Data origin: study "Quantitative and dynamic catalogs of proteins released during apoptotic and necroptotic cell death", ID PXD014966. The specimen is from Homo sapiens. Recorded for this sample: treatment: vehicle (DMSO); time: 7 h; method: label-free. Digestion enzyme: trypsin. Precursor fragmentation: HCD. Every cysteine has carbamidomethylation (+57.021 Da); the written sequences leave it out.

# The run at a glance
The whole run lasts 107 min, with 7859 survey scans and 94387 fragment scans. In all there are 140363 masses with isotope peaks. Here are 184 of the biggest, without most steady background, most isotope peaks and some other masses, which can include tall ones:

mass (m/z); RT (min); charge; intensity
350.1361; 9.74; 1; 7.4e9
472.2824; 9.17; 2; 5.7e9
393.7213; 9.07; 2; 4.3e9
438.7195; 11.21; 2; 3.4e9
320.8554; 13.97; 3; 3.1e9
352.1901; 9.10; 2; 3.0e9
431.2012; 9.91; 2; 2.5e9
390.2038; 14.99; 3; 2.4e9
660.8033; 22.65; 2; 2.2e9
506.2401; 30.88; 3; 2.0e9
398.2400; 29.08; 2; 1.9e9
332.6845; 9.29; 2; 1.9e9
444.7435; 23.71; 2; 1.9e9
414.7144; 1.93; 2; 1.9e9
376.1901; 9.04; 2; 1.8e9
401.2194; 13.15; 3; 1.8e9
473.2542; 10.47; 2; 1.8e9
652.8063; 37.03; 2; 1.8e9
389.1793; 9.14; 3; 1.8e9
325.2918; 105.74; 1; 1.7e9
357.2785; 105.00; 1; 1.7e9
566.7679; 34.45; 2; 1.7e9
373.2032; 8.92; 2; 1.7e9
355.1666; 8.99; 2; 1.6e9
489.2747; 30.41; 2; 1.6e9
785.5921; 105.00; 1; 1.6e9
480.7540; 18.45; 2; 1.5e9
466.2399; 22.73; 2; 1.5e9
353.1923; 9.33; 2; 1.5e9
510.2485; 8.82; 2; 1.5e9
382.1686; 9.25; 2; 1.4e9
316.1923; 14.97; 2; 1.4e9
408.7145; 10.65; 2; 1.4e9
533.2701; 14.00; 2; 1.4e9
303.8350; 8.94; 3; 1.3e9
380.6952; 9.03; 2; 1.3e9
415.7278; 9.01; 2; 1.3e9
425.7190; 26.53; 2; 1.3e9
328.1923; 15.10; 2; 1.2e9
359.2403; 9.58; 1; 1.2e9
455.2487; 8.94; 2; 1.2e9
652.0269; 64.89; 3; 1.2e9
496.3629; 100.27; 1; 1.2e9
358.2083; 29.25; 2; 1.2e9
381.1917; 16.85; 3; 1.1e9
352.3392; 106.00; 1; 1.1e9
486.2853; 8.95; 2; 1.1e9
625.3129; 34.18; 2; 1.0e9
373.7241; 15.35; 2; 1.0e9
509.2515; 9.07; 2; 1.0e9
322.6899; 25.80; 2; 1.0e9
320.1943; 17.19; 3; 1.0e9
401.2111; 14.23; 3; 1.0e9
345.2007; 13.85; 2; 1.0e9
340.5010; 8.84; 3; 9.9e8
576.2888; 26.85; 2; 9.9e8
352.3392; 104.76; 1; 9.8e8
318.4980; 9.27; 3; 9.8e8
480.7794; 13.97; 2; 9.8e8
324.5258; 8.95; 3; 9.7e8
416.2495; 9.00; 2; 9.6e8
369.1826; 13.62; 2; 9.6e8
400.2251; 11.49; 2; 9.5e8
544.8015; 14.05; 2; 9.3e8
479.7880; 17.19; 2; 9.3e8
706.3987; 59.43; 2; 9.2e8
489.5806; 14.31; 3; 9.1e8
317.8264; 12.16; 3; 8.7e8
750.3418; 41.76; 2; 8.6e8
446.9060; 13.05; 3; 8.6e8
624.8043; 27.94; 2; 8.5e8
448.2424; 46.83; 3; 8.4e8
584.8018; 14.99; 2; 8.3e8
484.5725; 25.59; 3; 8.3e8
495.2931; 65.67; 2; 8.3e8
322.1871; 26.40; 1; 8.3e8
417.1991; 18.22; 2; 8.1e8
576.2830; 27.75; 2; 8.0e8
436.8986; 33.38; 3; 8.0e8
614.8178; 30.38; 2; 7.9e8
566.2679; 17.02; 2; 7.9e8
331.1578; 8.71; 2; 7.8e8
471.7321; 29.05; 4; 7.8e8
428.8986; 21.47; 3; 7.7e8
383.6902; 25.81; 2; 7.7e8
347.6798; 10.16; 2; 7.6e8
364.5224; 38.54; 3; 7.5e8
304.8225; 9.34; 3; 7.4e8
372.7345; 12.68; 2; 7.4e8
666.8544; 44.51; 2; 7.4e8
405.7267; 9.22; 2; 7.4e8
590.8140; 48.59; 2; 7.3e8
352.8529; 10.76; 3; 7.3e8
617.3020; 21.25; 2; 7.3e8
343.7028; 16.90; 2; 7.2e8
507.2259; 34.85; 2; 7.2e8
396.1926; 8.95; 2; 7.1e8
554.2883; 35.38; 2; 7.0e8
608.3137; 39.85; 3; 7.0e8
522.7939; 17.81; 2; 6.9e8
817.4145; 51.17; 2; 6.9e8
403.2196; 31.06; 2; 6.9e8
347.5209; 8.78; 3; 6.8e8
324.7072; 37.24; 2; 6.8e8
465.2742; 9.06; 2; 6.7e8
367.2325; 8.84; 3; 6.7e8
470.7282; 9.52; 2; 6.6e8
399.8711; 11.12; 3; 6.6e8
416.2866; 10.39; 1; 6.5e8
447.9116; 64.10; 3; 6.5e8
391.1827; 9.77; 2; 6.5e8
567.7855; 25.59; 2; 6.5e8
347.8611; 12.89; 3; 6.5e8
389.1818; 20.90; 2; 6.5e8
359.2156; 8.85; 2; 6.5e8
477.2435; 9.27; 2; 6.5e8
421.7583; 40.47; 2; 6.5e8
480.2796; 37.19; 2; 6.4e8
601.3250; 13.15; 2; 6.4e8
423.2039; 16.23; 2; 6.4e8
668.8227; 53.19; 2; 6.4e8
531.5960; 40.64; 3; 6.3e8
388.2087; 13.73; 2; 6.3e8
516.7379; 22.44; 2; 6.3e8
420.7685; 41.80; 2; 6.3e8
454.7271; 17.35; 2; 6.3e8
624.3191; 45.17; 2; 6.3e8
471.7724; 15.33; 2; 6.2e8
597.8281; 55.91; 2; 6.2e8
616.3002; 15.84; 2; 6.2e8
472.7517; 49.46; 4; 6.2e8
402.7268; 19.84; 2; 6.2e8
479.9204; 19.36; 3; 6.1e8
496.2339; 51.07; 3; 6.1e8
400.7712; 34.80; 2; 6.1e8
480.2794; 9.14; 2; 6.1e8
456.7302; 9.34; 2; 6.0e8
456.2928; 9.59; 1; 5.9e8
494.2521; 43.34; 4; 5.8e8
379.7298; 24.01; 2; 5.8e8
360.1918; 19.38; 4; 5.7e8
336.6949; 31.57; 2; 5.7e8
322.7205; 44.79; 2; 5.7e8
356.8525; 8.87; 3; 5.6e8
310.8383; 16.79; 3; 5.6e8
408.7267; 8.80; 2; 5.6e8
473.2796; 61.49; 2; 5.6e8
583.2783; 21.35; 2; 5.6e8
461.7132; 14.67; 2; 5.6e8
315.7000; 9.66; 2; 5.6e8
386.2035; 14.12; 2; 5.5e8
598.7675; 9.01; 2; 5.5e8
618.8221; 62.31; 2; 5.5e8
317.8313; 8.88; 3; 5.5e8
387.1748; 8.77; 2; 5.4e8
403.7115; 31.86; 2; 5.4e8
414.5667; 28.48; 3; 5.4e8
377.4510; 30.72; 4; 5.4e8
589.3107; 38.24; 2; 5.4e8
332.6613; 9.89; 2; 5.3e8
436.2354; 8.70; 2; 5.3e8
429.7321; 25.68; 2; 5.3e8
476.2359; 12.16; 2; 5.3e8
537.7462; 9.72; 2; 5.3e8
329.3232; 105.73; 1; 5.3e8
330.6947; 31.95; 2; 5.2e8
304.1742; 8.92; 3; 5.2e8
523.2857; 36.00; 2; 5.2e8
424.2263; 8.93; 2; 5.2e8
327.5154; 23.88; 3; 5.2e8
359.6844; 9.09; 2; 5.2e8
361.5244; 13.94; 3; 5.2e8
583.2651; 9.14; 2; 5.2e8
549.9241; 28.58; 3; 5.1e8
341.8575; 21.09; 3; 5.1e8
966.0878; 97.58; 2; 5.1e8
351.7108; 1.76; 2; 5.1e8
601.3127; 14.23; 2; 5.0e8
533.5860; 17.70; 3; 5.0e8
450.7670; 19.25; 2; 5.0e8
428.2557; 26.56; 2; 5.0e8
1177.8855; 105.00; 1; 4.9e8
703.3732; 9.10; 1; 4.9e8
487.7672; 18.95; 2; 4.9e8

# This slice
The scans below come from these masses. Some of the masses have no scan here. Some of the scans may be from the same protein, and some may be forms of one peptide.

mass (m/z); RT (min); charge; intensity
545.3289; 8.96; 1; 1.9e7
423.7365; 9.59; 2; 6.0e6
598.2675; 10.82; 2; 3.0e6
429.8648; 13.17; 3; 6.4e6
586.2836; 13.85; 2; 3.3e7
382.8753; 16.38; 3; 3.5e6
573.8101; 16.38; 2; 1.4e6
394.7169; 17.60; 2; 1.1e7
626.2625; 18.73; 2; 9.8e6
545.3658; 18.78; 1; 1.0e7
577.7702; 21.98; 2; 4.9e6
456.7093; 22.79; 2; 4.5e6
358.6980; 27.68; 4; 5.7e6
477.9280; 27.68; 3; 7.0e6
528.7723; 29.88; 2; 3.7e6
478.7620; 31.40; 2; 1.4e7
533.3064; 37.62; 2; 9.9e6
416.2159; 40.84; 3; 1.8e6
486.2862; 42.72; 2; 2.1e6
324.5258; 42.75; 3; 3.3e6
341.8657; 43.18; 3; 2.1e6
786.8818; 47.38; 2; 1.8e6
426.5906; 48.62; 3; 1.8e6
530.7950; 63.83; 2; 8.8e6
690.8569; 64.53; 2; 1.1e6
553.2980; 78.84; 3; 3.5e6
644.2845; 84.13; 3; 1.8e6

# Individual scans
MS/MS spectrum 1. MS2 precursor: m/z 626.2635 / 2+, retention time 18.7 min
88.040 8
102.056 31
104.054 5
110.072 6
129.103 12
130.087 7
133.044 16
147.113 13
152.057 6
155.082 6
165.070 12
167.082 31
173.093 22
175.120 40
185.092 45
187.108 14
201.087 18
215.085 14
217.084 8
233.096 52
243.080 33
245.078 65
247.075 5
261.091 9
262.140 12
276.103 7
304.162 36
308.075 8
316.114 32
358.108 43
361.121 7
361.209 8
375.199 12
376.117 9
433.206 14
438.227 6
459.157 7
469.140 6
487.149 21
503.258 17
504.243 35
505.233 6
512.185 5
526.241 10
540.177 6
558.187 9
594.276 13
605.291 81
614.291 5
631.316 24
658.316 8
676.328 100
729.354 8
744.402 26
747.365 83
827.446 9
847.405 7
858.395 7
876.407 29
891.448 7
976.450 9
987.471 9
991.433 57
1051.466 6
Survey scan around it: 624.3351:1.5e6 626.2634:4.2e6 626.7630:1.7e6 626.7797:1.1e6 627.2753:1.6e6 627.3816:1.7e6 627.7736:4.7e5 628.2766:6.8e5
Candidate: EMDEAATAEER
How sure: 99%
Also possible: -
Protein: Eukaryotic translation initiation factor 4 gamma 1 (EIF4G1, Q04637)
Ion assignments: 88.040 = immonium D, 102.056 = a1, 104.054 = immonium M, 155.082 = int AT-H2O, 173.093 = int AT, 175.120 = y1, 217.084 = int DE-CO, 233.096 = a2, 243.080 = b2-H2O, 245.078 = int DE, 247.075 = int MD, 261.091 = b2, 304.162 = y2, 316.114 = int DEA, 358.108 = b3-H2O, 376.117 = b3, 433.206 = y3, 487.149 = b4-H2O, 504.243 = y4, 558.187 = b5-H2O, 605.291 = y5, 658.316 = y6-H2O, 676.328 = y6, 729.354 = y7-H2O, 747.365 = y7, 858.395 = y8-H2O, 876.407 = y8, 991.433 = y9
Likely also present: AECM[+15.9949]LQQAER, 2+, precursor 626.28. Ions: 201.087 = b2, 361.121 = b3, 375.199 = y3, 503.258 = y4, 631.316 = y5, 744.402 = y6, 1051.466 = y8

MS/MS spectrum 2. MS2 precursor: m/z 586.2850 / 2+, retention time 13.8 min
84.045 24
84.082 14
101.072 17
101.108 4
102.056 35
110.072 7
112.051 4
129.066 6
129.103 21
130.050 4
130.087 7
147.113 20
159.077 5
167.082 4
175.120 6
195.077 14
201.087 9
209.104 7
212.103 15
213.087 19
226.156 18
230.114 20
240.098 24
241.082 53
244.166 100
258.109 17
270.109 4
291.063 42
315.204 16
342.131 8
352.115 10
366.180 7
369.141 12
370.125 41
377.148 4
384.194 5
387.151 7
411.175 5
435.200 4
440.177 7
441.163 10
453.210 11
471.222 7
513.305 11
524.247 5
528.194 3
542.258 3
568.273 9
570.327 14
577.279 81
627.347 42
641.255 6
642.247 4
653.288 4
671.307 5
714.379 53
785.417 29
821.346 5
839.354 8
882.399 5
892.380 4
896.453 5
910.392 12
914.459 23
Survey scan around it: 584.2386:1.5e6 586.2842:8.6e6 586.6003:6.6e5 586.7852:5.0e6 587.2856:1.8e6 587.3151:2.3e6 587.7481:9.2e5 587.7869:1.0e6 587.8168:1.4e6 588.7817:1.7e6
Candidate: QEEASGGPTAPK
How sure: 99%
Also possible: -
Protein: Vasodilator-stimulated phosphoprotein (VASP, P50552)
Ion assignments: 84.045 = immonium E-H2O, 84.082 = immonium K-NH3, 101.072 = a1, 101.108 = immonium K, 102.056 = immonium E, 129.103 = y1-H2O, 130.087 = y1-NH3, 147.113 = y1, 159.077 = int AS, 201.087 = int EA, 212.103 = int GGP, 226.156 = y2-H2O, 230.114 = a2, 240.098 = b2-H2O, 241.082 = b2-NH3, 244.166 = y2, 258.109 = b2, 315.204 = y3, 369.141 = b3-H2O, 370.125 = b3-NH3, 387.151 = b3, 440.177 = b4-H2O, 441.163 = b4-NH3, 513.305 = y5, 528.194 = b5-NH3, 570.327 = y6, 577.279 = precursor-H2O++, 627.347 = y7, 641.255 = b7-H2O, 714.379 = y8, 785.417 = y9, 839.354 = b9-H2O, 896.453 = y10-H2O, 910.392 = b10-H2O, 914.459 = y10

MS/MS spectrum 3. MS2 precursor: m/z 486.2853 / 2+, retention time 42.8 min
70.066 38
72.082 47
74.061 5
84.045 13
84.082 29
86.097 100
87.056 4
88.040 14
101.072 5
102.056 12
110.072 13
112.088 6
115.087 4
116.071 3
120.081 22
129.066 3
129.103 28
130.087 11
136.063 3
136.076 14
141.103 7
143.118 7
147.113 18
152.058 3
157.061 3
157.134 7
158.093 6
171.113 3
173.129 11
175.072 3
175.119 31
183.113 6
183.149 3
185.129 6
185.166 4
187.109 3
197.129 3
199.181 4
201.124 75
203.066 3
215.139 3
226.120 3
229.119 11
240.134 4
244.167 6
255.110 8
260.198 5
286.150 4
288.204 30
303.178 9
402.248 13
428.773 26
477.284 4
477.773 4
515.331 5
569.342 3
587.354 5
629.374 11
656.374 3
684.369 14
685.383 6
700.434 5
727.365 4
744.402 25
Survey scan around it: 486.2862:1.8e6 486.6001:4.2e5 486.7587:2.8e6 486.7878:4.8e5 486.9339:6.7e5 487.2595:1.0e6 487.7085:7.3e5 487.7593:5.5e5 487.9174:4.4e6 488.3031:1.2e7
Candidate: DRLGLEIR
How sure: 98%
Also possible: -
Protein: Kinetochore protein Spc25 (SPC25, Q9HBM1)
Ion assignments: 84.045 = immonium E-H2O, 86.097 = immonium L/I, 88.040 = a1, 102.056 = immonium E, 112.088 = immonium R-NH3, 158.093 = y1-NH3, 175.119 = y1, 255.110 = b2-NH3, 288.204 = y2, 428.773 = y7++, 477.284 = precursor-H2O++, 477.773 = precursor-NH3++, 569.342 = y5-H2O, 587.354 = y5, 656.374 = a6, 684.369 = b6, 700.434 = y6

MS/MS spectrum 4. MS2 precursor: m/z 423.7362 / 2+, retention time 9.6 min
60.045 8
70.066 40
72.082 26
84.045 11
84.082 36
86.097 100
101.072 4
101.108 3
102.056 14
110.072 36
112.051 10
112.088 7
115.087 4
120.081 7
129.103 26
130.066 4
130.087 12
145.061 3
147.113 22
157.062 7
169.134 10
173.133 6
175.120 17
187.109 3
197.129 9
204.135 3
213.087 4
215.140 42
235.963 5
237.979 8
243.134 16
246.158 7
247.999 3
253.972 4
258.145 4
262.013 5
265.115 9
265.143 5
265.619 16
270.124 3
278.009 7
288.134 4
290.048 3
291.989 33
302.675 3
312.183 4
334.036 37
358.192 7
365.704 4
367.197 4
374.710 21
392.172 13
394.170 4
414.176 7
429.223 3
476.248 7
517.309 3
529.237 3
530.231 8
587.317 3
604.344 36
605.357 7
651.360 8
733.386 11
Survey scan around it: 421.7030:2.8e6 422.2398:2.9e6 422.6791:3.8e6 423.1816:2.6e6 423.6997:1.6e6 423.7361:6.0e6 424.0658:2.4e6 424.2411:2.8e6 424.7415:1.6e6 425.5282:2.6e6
Candidate: LESVRDK
How sure: 95%
Also possible: -
Protein: Structural maintenance of chromosomes protein 1A (SMC1A, Q14683)
Ion assignments: 60.045 = immonium S, 72.082 = immonium V, 84.045 = immonium E-H2O, 84.082 = immonium K-NH3, 86.097 = immonium L/I, 101.108 = immonium K, 102.056 = immonium E, 112.088 = immonium R-NH3, 129.103 = y1-H2O, 130.087 = y1-NH3, 147.113 = y1, 215.140 = a2, 243.134 = b2, 302.675 = y5++, 358.192 = y6-H2O++, 367.197 = y6++, 517.309 = y4, 587.317 = y5-NH3, 604.344 = y5, 733.386 = y6

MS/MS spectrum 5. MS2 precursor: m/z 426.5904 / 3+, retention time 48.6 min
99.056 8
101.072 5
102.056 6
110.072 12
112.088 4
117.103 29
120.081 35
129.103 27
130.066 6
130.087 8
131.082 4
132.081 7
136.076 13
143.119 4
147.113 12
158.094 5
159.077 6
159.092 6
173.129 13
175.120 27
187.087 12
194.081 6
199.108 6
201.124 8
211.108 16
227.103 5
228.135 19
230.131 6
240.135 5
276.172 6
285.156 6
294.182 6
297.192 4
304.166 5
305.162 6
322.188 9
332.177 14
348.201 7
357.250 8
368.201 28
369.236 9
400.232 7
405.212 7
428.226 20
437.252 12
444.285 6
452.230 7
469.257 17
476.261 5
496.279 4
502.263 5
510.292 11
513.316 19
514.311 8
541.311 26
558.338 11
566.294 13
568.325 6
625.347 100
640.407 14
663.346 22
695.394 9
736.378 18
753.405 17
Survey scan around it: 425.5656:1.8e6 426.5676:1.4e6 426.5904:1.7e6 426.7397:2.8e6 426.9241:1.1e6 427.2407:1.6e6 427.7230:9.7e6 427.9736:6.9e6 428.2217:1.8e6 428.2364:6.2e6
Candidate: REAALPPVSPLK
How sure: 90%
Also possible: -
Protein: Eukaryotic translation initiation factor 4 gamma 1 (EIF4G1, Q04637)
Ion assignments: 102.056 = immonium E, 112.088 = immonium R-NH3, 129.103 = y1-H2O, 130.087 = y1-NH3, 147.113 = y1, 357.250 = y3, 369.236 = y7++, 400.232 = a4, 428.226 = b4, 444.285 = y4, 513.316 = a5, 541.311 = b5, 640.407 = y6
Likely also present: VQGVFFR, 2+, precursor 426.74. Ions: 175.120 = y1, 228.135 = b2, 285.156 = b3, 322.188 = y2, 469.257 = y3, 568.325 = y4, 625.347 = y5, 753.405 = y6

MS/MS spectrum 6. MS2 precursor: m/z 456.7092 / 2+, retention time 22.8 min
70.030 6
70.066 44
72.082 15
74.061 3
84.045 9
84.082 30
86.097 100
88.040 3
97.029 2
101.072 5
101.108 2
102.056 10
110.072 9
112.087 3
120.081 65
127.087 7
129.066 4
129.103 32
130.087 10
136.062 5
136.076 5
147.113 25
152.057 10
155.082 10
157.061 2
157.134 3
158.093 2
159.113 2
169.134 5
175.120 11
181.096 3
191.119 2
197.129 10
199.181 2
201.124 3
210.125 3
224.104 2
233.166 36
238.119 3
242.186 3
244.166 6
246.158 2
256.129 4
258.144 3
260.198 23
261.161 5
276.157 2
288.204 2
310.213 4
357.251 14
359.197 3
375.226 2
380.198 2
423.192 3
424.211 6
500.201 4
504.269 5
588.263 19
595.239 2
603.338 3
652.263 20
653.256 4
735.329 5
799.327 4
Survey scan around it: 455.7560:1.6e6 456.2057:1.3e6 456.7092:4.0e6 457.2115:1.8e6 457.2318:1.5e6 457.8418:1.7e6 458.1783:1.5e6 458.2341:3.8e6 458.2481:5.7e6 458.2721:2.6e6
Candidate: LFGGDM[+15.9949]EK
How sure: 99%
Also possible: -
Protein: Rho GTPase-activating protein 4 (ARHGAP4, P98171)
Ion assignments: 84.045 = immonium E-H2O, 84.082 = immonium K-NH3, 86.097 = immonium L/I, 88.040 = immonium D, 101.108 = immonium K, 102.056 = immonium E, 120.081 = immonium F, 129.103 = y1-H2O, 130.087 = y1-NH3, 147.113 = y1, 233.166 = a2, 258.144 = y2-H2O, 261.161 = b2, 276.157 = y2, 359.197 = y3-CH4SO, 423.192 = y3, 588.263 = y6-CH4SO, 595.239 = y5, 652.263 = y6, 735.329 = y7-CH4SO, 799.327 = y7

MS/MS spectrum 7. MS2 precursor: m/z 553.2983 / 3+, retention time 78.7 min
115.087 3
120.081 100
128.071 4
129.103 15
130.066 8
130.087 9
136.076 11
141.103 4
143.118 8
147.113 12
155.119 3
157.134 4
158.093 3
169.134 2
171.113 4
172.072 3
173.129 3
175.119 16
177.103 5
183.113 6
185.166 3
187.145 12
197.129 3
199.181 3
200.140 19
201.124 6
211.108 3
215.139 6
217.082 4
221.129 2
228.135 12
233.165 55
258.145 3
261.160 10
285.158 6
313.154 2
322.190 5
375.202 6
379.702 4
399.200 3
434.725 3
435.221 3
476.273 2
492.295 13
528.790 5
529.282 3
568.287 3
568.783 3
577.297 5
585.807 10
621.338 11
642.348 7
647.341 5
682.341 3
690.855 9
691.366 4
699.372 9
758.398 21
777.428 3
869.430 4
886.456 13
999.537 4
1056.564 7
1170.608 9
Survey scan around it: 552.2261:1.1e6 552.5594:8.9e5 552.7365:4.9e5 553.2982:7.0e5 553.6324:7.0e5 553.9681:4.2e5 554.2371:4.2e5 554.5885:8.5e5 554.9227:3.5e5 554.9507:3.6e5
Candidate: FINLNGLQHEGIFR
How sure: 99%
Also possible: -
Protein: Rho GTPase-activating protein 4 (ARHGAP4, P98171)
Ion assignments: 120.081 = immonium F, 143.118 = int GL-CO, 158.093 = y1-NH3, 171.113 = int GL, 172.072 = int NG, 175.119 = y1, 200.140 = int IN-CO, 228.135 = int IN, 233.165 = a2, 261.160 = b2, 285.158 = int LNG, 322.190 = y2, 375.202 = b3, 379.702 = y6++, 399.200 = int NLNG, 434.725 = y7-H2O++, 435.221 = y7-NH3++, 492.295 = y4, 528.790 = y9++, 577.297 = y10-NH3++, 585.807 = y10++, 621.338 = y5, 642.348 = y11++, 690.855 = y12-NH3++, 699.372 = y12++, 758.398 = y6, 869.430 = y7-NH3, 886.456 = y7, 999.537 = y8, 1056.564 = y9, 1170.608 = y10

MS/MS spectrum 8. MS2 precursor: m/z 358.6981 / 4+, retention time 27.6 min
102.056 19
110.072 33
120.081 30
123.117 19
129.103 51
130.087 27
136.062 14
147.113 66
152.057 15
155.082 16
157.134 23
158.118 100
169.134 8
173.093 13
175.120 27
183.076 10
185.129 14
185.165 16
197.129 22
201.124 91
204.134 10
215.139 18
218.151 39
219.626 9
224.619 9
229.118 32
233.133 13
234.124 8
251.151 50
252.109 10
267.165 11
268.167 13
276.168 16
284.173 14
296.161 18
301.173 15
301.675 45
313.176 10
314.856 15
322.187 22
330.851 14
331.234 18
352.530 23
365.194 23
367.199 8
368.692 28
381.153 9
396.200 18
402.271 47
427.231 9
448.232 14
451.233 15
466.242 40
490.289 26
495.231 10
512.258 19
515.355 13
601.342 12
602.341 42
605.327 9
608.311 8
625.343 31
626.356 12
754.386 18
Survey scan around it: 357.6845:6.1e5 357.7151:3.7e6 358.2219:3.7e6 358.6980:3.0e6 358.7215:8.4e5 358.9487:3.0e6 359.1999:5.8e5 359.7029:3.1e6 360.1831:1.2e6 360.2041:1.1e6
Candidate: LHNTIVEINNHK
How sure: 99%
Also possible: -
Protein: Structural maintenance of chromosomes protein 4 (SMC4, Q9NTJ3)
Ion assignments: 102.056 = immonium E, 110.072 = immonium H, 129.103 = y1-H2O, 130.087 = y1-NH3, 147.113 = y1, 224.619 = b4-H2O++, 251.151 = b2, 284.173 = y2, 296.161 = y10++++, 313.176 = y5++, 365.194 = b3, 368.692 = y6-H2O++, 427.231 = y7++, 448.232 = b4-H2O, 466.242 = b4, 495.231 = y4-NH3, 512.258 = y4, 608.311 = y5-NH3, 625.343 = y5, 754.386 = y6

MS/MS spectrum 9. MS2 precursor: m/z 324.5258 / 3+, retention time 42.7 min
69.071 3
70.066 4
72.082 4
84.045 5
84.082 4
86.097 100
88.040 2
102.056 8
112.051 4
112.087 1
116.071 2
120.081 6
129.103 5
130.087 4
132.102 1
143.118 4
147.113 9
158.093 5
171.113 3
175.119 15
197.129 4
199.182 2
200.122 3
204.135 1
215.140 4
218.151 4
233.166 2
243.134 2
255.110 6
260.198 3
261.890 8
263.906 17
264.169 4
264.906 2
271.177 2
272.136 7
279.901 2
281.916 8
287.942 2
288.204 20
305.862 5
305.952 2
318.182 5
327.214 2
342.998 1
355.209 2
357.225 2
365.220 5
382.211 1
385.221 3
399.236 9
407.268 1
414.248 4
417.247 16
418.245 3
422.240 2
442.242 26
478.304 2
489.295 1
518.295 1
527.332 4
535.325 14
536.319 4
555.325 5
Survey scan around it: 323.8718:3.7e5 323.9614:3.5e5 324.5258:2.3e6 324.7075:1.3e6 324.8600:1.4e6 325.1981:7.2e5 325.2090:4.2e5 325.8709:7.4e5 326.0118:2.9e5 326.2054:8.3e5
Candidate: DRLGLEIR
How sure: 99%
Also possible: -
Protein: Kinetochore protein Spc25 (SPC25, Q9HBM1)
Ion assignments: 84.045 = immonium E-H2O, 86.097 = immonium L/I, 88.040 = a1, 102.056 = immonium E, 112.087 = immonium R-NH3, 143.118 = int LG-CO, 158.093 = y1-NH3, 171.113 = int LG, 175.119 = y1, 200.122 = y3-H2O++, 215.140 = int LE-CO, 243.134 = int LE, 255.110 = b2-NH3, 271.177 = y2-NH3, 272.136 = b2, 288.204 = y2, 327.214 = int RLG, 357.225 = a3, 385.221 = b3, 399.236 = y3-H2O, 414.248 = a4, 417.247 = y3, 442.242 = b4, 527.332 = a5, 555.325 = b5

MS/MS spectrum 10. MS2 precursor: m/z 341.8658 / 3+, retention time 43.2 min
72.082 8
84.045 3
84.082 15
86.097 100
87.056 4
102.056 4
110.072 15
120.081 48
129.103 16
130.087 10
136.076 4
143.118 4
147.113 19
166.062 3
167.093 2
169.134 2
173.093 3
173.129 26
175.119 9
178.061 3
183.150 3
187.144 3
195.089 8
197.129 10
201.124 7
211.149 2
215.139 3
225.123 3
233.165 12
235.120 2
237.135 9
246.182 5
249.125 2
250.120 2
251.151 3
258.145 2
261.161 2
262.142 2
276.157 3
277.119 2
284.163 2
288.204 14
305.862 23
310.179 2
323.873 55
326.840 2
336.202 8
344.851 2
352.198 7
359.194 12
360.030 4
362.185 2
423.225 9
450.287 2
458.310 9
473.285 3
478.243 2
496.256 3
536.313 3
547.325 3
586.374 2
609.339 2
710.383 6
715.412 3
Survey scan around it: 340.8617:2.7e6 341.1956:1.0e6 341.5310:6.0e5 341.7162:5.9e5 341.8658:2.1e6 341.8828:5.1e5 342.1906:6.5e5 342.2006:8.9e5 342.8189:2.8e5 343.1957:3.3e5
Candidate: LSLTLHPDK
How sure: 99%
Also possible: -
Protein: DnaJ homolog subfamily C member 1 (DNAJC1, Q96KC8)
Ion assignments: 84.082 = immonium K-NH3, 86.097 = immonium L/I, 110.072 = immonium H, 129.103 = y1-H2O, 130.087 = y1-NH3, 147.113 = y1, 173.129 = a2, 201.124 = b2, 262.142 = y2, 352.198 = int TLH, 359.194 = y3, 478.243 = y4-H2O, 496.256 = y4, 609.339 = y5, 710.383 = y6

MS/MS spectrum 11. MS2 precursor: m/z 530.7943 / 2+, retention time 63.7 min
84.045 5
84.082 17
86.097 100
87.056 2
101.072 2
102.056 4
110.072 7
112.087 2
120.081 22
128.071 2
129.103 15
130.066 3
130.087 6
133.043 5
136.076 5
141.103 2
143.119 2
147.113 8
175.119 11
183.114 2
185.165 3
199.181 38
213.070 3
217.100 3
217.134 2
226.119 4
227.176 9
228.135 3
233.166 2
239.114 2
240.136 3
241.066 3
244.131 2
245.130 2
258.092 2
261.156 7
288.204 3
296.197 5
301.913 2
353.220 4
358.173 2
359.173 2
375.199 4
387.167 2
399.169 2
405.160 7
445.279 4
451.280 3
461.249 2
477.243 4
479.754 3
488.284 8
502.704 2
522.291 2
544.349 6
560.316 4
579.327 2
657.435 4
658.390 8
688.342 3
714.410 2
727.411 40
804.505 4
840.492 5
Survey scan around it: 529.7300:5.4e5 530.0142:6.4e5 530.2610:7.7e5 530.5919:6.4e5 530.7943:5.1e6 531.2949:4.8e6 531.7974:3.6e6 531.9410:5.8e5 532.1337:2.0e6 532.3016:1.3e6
Candidate: no reliable match

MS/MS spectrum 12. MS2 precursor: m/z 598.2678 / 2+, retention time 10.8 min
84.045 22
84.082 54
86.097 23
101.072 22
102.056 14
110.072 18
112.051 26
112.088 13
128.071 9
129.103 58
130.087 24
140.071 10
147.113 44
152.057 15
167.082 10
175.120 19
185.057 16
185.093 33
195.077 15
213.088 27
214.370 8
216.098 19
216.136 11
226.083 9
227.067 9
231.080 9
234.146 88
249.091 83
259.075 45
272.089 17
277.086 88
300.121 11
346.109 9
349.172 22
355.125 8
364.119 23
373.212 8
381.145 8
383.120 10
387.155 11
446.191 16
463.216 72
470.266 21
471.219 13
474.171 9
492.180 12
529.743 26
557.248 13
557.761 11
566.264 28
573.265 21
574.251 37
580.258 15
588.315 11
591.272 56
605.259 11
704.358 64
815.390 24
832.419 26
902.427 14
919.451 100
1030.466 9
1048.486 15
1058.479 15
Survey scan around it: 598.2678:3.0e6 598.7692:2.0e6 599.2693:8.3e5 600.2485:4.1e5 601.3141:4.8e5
Candidate: M[+15.9949]ESQLQNDSK
How sure: 99%
Also possible: -
Protein: Structural maintenance of chromosomes protein 4 (SMC4, Q9NTJ3)
Ion assignments: 84.045 = immonium E-H2O, 84.082 = immonium K-NH3, 86.097 = immonium L/I, 101.072 = immonium Q, 102.056 = immonium E, 129.103 = y1-H2O, 130.087 = y1-NH3, 147.113 = y1, 213.088 = b2-CH4SO, 216.098 = int SQ, 216.136 = y2-H2O, 234.146 = y2, 249.091 = a2, 259.075 = b2-H2O, 277.086 = b2, 300.121 = b3-CH4SO, 346.109 = b3-H2O, 349.172 = y3, 364.119 = b3, 446.191 = y4-NH3, 463.216 = y4, 471.219 = int LQND, 474.171 = b4-H2O, 492.180 = b4, 573.265 = y5-H2O, 574.251 = y5-NH3, 591.272 = y5, 605.259 = b5, 704.358 = y6, 815.390 = y7-NH3, 832.419 = y7, 902.427 = y8-NH3, 919.451 = y8, 1048.486 = y9

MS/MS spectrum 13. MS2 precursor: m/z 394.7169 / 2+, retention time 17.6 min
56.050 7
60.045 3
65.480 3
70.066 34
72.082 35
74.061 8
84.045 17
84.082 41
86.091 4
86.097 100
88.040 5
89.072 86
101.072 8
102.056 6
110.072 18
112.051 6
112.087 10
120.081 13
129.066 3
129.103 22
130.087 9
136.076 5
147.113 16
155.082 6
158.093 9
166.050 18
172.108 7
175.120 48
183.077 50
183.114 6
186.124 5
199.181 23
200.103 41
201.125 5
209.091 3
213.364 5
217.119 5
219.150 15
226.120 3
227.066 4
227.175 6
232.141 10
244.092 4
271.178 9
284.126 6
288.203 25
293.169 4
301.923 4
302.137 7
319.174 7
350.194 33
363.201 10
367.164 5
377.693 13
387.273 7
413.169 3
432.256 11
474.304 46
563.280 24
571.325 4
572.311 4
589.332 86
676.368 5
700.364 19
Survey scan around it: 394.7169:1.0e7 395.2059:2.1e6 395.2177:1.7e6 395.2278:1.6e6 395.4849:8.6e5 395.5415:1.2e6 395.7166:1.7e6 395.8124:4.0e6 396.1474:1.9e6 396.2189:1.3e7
Candidate: AQDSVLR
How sure: 98%
Also possible: -
Protein: Structural maintenance of chromosomes protein 4 (SMC4, Q9NTJ3)
Ion assignments: 60.045 = immonium S, 72.082 = immonium V, 84.045 = immonium Q-NH3, 86.097 = immonium L/I, 88.040 = immonium D, 101.072 = immonium Q, 112.087 = immonium R-NH3, 158.093 = y1-NH3, 172.108 = a2, 175.120 = y1, 183.077 = b2-NH3, 200.103 = b2, 244.092 = int QD, 271.178 = y2-NH3, 284.126 = int DSV-H2O, 288.203 = y2, 302.137 = int DSV, 350.194 = y6-H2O++, 387.273 = y3, 474.304 = y4, 571.325 = y5-H2O, 572.311 = y5-NH3, 589.332 = y5, 700.364 = y6-NH3

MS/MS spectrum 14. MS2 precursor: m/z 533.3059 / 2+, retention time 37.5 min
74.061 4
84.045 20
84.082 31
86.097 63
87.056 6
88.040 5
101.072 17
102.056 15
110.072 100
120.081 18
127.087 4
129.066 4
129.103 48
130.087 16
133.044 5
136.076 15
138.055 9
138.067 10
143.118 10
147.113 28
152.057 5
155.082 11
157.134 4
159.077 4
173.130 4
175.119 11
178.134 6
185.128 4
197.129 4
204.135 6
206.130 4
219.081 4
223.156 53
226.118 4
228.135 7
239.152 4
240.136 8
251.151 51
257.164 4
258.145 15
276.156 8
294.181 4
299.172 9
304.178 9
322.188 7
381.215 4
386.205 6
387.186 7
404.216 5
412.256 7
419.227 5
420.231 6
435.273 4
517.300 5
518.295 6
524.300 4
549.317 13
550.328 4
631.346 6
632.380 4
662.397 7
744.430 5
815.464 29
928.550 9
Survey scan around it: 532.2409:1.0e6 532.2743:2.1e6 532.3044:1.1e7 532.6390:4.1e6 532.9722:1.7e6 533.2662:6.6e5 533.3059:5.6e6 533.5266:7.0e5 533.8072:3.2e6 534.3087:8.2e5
Candidate: HLALNLQEK
How sure: 99%
Also possible: -
Protein: Structural maintenance of chromosomes protein 1A (SMC1A, Q14683)
Ion assignments: 84.045 = immonium E-H2O, 84.082 = immonium K-NH3, 86.097 = immonium L/I, 87.056 = immonium N, 101.072 = immonium Q, 102.056 = immonium E, 110.072 = immonium H, 129.103 = y1-H2O, 130.087 = y1-NH3, 147.113 = y1, 157.134 = int LA-CO, 185.128 = int LA, 223.156 = a2, 228.135 = int LN, 251.151 = b2, 258.145 = y2-H2O, 276.156 = y2, 299.172 = int ALN, 304.178 = b3-H2O, 322.188 = b3, 386.205 = y3-H2O, 387.186 = y3-NH3, 404.216 = y3, 412.256 = int LALN, 435.273 = b4, 517.300 = y4, 524.300 = precursor-H2O++, 549.317 = b5, 631.346 = y5, 662.397 = b6, 744.430 = y6, 815.464 = y7, 928.550 = y8

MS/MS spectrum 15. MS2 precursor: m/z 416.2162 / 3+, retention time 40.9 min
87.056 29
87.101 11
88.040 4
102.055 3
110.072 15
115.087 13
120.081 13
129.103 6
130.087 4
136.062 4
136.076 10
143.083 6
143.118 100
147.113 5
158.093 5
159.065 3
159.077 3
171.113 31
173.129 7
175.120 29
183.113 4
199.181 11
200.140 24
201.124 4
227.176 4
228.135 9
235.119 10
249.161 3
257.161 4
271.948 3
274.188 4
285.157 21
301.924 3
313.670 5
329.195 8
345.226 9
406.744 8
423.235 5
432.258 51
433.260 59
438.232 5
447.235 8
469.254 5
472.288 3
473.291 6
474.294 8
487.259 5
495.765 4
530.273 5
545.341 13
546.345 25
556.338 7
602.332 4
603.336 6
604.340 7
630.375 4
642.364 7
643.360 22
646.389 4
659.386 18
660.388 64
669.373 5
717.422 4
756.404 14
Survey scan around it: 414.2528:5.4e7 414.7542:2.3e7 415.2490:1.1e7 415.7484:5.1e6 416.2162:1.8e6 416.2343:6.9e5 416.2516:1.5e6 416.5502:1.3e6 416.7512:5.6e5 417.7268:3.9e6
Candidate: AANPHSFVFTR
How sure: 95%
Also possible: -
Protein: Suppressor of SWI4 1 homolog (PPAN, Q9NQ55)
Ion assignments: 87.056 = immonium N, 110.072 = immonium H, 115.087 = a2, 120.081 = immonium F, 143.083 = b2, 158.093 = y1-NH3, 175.120 = y1, 423.235 = y3, 438.232 = y7-H2O++, 447.235 = y7++, 495.765 = y8++, 669.373 = y5, 756.404 = y6

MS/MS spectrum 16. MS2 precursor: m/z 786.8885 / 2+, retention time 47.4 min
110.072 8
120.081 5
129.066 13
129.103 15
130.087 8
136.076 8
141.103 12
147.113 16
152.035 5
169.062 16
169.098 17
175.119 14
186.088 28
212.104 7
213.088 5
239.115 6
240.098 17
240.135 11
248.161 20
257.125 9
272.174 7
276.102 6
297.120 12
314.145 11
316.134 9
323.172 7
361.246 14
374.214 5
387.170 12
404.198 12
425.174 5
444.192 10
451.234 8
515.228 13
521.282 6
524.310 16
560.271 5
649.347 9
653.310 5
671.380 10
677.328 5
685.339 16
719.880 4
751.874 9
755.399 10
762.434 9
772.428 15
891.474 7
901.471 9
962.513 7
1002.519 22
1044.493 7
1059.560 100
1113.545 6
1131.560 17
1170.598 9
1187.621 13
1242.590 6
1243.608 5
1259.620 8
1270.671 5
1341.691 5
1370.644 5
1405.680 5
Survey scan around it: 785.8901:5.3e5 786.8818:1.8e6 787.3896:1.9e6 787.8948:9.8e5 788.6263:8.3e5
Candidate: GQQQETETFYLTK
How sure: 90%
Also possible: -
Protein: Rho GTPase-activating protein 4 (ARHGAP4, P98171)
Ion assignments: 120.081 = immonium F, 129.103 = y1-H2O, 130.087 = y1-NH3, 136.076 = immonium Y, 147.113 = y1, 169.062 = b2-NH3, 186.088 = b2, 248.161 = y2, 297.120 = b3-NH3, 314.145 = b3, 361.246 = y3, 451.234 = y7++, 524.310 = y4, 671.380 = y5, 685.339 = y11-H2O++, 755.399 = y6-NH3, 772.428 = y6, 901.471 = y7, 1002.519 = y8, 1113.545 = y9-H2O, 1131.560 = y9, 1242.590 = y10-NH3, 1259.620 = y10, 1370.644 = y11-NH3

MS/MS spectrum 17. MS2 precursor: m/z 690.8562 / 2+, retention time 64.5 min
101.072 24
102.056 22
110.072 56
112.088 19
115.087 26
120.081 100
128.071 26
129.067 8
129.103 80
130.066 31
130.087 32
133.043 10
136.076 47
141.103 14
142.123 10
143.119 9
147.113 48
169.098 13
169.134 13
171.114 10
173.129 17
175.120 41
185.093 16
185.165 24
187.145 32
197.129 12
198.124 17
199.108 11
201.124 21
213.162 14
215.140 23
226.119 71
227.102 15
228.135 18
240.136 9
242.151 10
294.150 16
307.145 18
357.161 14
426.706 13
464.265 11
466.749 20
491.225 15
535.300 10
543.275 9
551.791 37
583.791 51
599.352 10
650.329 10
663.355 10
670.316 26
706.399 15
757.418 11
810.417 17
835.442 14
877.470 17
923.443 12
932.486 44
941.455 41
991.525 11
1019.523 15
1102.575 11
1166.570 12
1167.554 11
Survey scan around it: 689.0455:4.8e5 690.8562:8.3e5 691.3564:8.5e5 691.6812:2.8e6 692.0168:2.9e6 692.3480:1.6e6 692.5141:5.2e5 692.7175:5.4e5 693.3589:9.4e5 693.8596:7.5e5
Candidate: LTPQMFQQLM[+15.9949]K
How sure: 99%
Also possible: -
Protein: Eukaryotic translation initiation factor 4 gamma 1 (EIF4G1, Q04637)
Ion assignments: 101.072 = immonium Q, 120.081 = immonium F, 129.103 = y1-H2O, 130.087 = y1-NH3, 147.113 = y1, 187.145 = a2, 197.129 = b2-H2O, 215.140 = b2, 294.150 = y2, 357.161 = int PQM, 535.300 = y4, 551.791 = y9-CH4SO++, 583.791 = y9++, 599.352 = y5-CH4SO, 663.355 = y5, 810.417 = y6, 941.455 = y7, 1102.575 = y9-CH4SO, 1166.570 = y9

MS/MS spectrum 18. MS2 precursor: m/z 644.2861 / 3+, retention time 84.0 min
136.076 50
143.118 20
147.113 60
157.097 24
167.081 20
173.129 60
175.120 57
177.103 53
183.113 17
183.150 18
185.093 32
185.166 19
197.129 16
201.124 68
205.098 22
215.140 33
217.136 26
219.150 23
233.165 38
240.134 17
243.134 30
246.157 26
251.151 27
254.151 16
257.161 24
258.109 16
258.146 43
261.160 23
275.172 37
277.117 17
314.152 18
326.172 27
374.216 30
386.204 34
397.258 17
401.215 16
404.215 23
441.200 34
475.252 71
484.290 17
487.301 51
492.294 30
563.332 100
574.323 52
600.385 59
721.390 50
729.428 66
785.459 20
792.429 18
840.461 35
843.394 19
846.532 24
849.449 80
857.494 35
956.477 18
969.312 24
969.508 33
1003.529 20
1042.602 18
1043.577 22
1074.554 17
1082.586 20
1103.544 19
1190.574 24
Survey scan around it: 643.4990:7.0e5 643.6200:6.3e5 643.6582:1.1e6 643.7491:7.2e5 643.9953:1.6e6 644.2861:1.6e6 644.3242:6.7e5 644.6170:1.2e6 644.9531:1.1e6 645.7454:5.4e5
Candidate: EFLPEGQDIGAFVAEQK with an iron(III) ion in place of three protons (+52.911 Da); the site is not settled
How sure: 90%
Also possible: -
Protein: Eukaryotic translation initiation factor 4 gamma 1 (EIF4G1, Q04637)
Ion assignments: 147.113 = y1, 257.161 = y2-H2O, 258.146 = y2-NH3, 275.172 = y2, 277.117 = b2, 386.204 = y3-H2O, 404.215 = y3, 475.252 = y4, 574.323 = y5, 721.390 = y6, 792.429 = y7, 849.449 = y8, 969.312 = b8

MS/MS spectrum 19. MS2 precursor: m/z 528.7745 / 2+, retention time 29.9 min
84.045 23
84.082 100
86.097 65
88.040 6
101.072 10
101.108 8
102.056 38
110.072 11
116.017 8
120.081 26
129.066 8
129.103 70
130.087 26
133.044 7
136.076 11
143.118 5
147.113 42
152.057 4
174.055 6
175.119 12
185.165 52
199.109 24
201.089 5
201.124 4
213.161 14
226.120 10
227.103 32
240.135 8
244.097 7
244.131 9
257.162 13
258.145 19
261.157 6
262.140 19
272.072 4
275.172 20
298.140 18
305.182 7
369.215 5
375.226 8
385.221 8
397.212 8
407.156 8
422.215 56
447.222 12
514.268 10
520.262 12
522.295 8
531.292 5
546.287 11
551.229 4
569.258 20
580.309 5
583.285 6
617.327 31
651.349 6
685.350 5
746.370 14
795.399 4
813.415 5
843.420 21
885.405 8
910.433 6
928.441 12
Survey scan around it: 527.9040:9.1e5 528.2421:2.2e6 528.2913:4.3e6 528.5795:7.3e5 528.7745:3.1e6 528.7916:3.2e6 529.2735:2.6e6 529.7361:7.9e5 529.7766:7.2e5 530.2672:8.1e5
Candidate: KDQYFLDK
How sure: 90%
Also possible: -
Protein: Structural maintenance of chromosomes protein 3 (SMC3, Q9UQE7)
Ion assignments: 84.045 = immonium Q-NH3, 84.082 = immonium K-NH3, 86.097 = immonium L/I, 88.040 = immonium D, 101.072 = immonium Q, 101.108 = a1, 120.081 = immonium F, 129.103 = y1-H2O, 130.087 = y1-NH3, 136.076 = immonium Y, 147.113 = y1, 226.120 = b2-H2O, 227.103 = b2-NH3, 244.131 = b2, 262.140 = y2, 375.226 = y3, 407.156 = int DQY, 520.262 = precursor-NH3++, 522.295 = y4, 685.350 = y5, 795.399 = b6, 813.415 = y6, 910.433 = b7, 928.441 = y7
Likely also present: LVPEAVGDQK, 2+, precursor 528.29. Ions: 213.161 = b2, 275.172 = y2, 447.222 = y4, 546.287 = y5, 617.327 = y6, 746.370 = y7, 843.420 = y8

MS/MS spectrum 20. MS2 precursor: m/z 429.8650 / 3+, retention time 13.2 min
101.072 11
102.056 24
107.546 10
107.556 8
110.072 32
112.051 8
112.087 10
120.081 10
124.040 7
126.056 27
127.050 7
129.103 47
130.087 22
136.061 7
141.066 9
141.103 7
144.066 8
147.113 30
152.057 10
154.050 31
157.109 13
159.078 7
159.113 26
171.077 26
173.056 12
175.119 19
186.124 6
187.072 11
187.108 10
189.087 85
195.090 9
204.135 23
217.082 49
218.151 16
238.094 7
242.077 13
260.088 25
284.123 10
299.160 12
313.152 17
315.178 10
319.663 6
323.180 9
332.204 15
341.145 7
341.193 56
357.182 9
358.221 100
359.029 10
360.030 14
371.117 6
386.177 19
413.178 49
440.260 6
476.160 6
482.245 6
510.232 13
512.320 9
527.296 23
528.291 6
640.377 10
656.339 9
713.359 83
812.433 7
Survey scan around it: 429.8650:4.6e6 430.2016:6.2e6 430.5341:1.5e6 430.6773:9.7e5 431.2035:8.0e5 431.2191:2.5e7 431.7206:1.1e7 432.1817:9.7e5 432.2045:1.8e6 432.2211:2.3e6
Candidate: SEGDSVGESVHGK
How sure: 99%
Also possible: -
Protein: Protein RER1 (RER1, O15258)
Ion assignments: 102.056 = immonium E, 110.072 = immonium H, 129.103 = y1-H2O, 130.087 = y1-NH3, 147.113 = y1, 186.124 = y2-H2O, 187.108 = y2-NH3, 189.087 = a2, 204.135 = y2, 217.082 = b2, 242.077 = int GDS-H2O, 260.088 = int GDS, 319.663 = y6-H2O++, 323.180 = y3-H2O, 341.193 = y3, 357.182 = y7++, 371.117 = b4-H2O, 440.260 = y4, 476.160 = b5, 527.296 = y5, 656.339 = y6, 713.359 = y7, 812.433 = y8

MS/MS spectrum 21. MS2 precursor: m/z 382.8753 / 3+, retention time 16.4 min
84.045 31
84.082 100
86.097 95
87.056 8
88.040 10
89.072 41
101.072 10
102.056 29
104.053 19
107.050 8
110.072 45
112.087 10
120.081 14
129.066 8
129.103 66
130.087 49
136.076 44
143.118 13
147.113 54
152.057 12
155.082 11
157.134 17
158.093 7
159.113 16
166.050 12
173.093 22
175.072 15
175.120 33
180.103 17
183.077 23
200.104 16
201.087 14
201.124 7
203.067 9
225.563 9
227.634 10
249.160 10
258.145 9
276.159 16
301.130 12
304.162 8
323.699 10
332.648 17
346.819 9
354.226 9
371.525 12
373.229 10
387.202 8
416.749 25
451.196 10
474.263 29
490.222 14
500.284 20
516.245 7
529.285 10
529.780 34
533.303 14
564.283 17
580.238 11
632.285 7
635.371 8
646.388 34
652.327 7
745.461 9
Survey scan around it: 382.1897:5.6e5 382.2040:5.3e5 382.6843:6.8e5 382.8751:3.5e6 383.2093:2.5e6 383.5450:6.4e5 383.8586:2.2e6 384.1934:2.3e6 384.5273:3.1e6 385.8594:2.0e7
Against scan 13, this peptide measures about 358.18 Da heavier. Recurring here: scan 13's b2. Shifted by that mass: scan 13's y1 to 533.303 (y4 here), y2 to 646.388 (y5 here), y3 to 745.461 (y6 here).
Candidate: AQDSVLRTEK
How sure: 99%
Also possible: -
Protein: Structural maintenance of chromosomes protein 4 (SMC4, Q9NTJ3)
Ion assignments: 84.045 = immonium E-H2O, 84.082 = immonium K-NH3, 86.097 = immonium L/I, 88.040 = immonium D, 101.072 = immonium Q, 102.056 = immonium E, 112.087 = immonium R-NH3, 129.103 = y1-H2O, 130.087 = y1-NH3, 147.113 = y1, 180.103 = y3-H2O++, 183.077 = b2-NH3, 200.104 = b2, 258.145 = y2-H2O, 276.159 = y2, 323.699 = y5++, 373.229 = y6++, 387.202 = int RTE, 416.749 = y7++, 474.263 = y8++, 500.284 = int LRTE, 529.285 = y9-H2O++, 529.780 = y9-NH3++, 533.303 = y4, 646.388 = y5, 745.461 = y6

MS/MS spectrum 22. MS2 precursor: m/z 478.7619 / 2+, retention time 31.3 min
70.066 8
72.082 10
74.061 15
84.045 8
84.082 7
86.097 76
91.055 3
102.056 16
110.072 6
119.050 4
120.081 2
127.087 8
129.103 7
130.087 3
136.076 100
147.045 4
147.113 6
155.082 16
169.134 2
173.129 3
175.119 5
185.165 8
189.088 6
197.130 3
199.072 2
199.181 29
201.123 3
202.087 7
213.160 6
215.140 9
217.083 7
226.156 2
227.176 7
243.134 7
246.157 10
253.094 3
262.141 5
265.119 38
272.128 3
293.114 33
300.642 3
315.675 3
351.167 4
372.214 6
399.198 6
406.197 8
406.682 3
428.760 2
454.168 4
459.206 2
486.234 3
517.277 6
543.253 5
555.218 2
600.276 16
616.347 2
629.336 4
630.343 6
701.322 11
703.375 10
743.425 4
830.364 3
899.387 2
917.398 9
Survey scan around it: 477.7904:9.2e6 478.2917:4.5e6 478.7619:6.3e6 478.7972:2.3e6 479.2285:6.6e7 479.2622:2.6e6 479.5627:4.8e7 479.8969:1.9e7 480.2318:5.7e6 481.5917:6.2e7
Candidate: GPVSVGVDAR
How sure: 90%
Also possible: -
Protein: Cathepsin S (CTSS, P25774)
Ion assignments: 70.066 = immonium P, 72.082 = immonium V, 127.087 = a2, 155.082 = b2, 175.119 = y1, 226.156 = a3, 246.157 = y2, 517.277 = y5, 616.347 = y6, 703.375 = y7
Likely also present: YELISETGGSHDK, 3+, precursor 479.23. Ions: 147.113 = y1, 262.141 = y2, 293.114 = b2, 399.198 = y3, 406.197 = b3, 486.234 = y4, 543.253 = y5, 600.276 = y6, 701.322 = y7, 830.364 = y8, 917.398 = y9

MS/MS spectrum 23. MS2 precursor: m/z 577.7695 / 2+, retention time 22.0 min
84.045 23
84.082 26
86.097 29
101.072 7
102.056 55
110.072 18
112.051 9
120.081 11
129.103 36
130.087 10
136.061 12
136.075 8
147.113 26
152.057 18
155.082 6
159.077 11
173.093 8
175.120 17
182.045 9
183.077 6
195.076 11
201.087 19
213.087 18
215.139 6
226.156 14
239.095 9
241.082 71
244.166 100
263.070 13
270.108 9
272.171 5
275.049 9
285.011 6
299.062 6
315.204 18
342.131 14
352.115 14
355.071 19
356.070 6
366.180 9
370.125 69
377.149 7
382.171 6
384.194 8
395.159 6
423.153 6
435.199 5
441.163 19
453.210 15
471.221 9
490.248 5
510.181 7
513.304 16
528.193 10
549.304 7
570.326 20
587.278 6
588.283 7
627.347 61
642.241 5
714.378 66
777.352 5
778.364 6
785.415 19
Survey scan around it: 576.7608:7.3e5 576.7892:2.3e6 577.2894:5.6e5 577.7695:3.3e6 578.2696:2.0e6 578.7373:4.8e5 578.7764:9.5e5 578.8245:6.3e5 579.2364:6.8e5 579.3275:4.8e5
Against scan 2, the neutral mass is about 17.03 Da lighter. Recurring here: scan 2's y1, y2, y3, y5, y6, y7, y8 and y9. Moved by the same mass: scan 2's b2 to 241.082, b3 to 370.125.
Candidate: [-17.0265]-QEEASGGPTAPK
How sure: 99%
Also possible: -
Protein: Vasodilator-stimulated phosphoprotein (VASP, P50552)
Ion assignments: 84.045 = a1, 84.082 = immonium K-NH3, 101.072 = immonium Q, 102.056 = immonium E, 129.103 = y1-H2O, 130.087 = y1-NH3, 147.113 = y1, 155.082 = int GP, 159.077 = int AS, 173.093 = int TA, 183.077 = int EA-H2O, 201.087 = int EA, 213.087 = a2, 226.156 = y2-H2O, 241.082 = b2, 244.166 = y2, 315.204 = y3, 342.131 = a3, 352.115 = b3-H2O, 370.125 = b3, 423.153 = b4-H2O, 441.163 = b4, 510.181 = b5-H2O, 513.304 = y5, 528.193 = b5, 570.326 = y6, 627.347 = y7, 642.241 = b7, 714.378 = y8, 785.415 = y9

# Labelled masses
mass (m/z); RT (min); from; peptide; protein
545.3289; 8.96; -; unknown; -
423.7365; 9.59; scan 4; LESVRDK; SMC1A
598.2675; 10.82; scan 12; M[+15.9949]ESQLQNDSK; SMC4
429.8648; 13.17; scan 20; SEGDSVGESVHGK; RER1
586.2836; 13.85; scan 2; QEEASGGPTAPK; VASP
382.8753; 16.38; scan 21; AQDSVLRTEK; SMC4
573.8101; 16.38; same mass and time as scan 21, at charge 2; AQDSVLRTEK; SMC4
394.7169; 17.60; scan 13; AQDSVLR; SMC4
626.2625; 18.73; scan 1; EMDEAATAEER; EIF4G1
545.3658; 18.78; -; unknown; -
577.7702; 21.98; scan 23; [-17.0265]-QEEASGGPTAPK; VASP
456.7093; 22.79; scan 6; LFGGDM[+15.9949]EK; ARHGAP4
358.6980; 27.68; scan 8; LHNTIVEINNHK; SMC4
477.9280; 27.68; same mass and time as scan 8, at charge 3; LHNTIVEINNHK; SMC4
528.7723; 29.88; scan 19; KDQYFLDK; SMC3
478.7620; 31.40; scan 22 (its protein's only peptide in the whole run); GPVSVGVDAR; CTSS (rests on one peptide)
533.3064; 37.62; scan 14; HLALNLQEK; SMC1A
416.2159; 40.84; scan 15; AANPHSFVFTR; PPAN
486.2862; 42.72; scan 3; DRLGLEIR; SPC25
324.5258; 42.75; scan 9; DRLGLEIR; SPC25
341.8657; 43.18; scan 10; LSLTLHPDK; DNAJC1
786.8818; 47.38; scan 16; GQQQETETFYLTK; ARHGAP4
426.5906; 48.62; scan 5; REAALPPVSPLK; EIF4G1
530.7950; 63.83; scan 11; unknown; -
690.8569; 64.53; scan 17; LTPQMFQQLM[+15.9949]K; EIF4G1
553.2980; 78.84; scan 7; FINLNGLQHEGIFR; ARHGAP4
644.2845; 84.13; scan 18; EFLPEGQDIGAFVAEQK + an iron(III) ion in place of three protons (+52.911 Da) (site open); EIF4G1

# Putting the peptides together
- Scans 1, 5, 17 and 18: 4 peptides of Eukaryotic translation initiation factor 4 gamma 1 (EIF4G1, Q04637). These scans cover residues 771-781, 867-877, 1223-1234 and 1405-1421 of its 1599 residues.
- Scans 4 and 14: 2 peptides of Structural maintenance of chromosomes protein 1A (SMC1A, Q14683). These scans cover residues 726-734 and 1031-1037 of its 1233 residues.
- Scans 6, 7 and 16: 3 peptides of Rho GTPase-activating protein 4 (ARHGAP4, P98171). These scans cover residues 431-443, 504-511 and 530-543 of its 946 residues.
- Scans 8, 12, 13 and 21: 4 peptides of Structural maintenance of chromosomes protein 4 (SMC4, Q9NTJ3). These scans cover residues 779-788, 887-898 and 937-946 of its 1288 residues.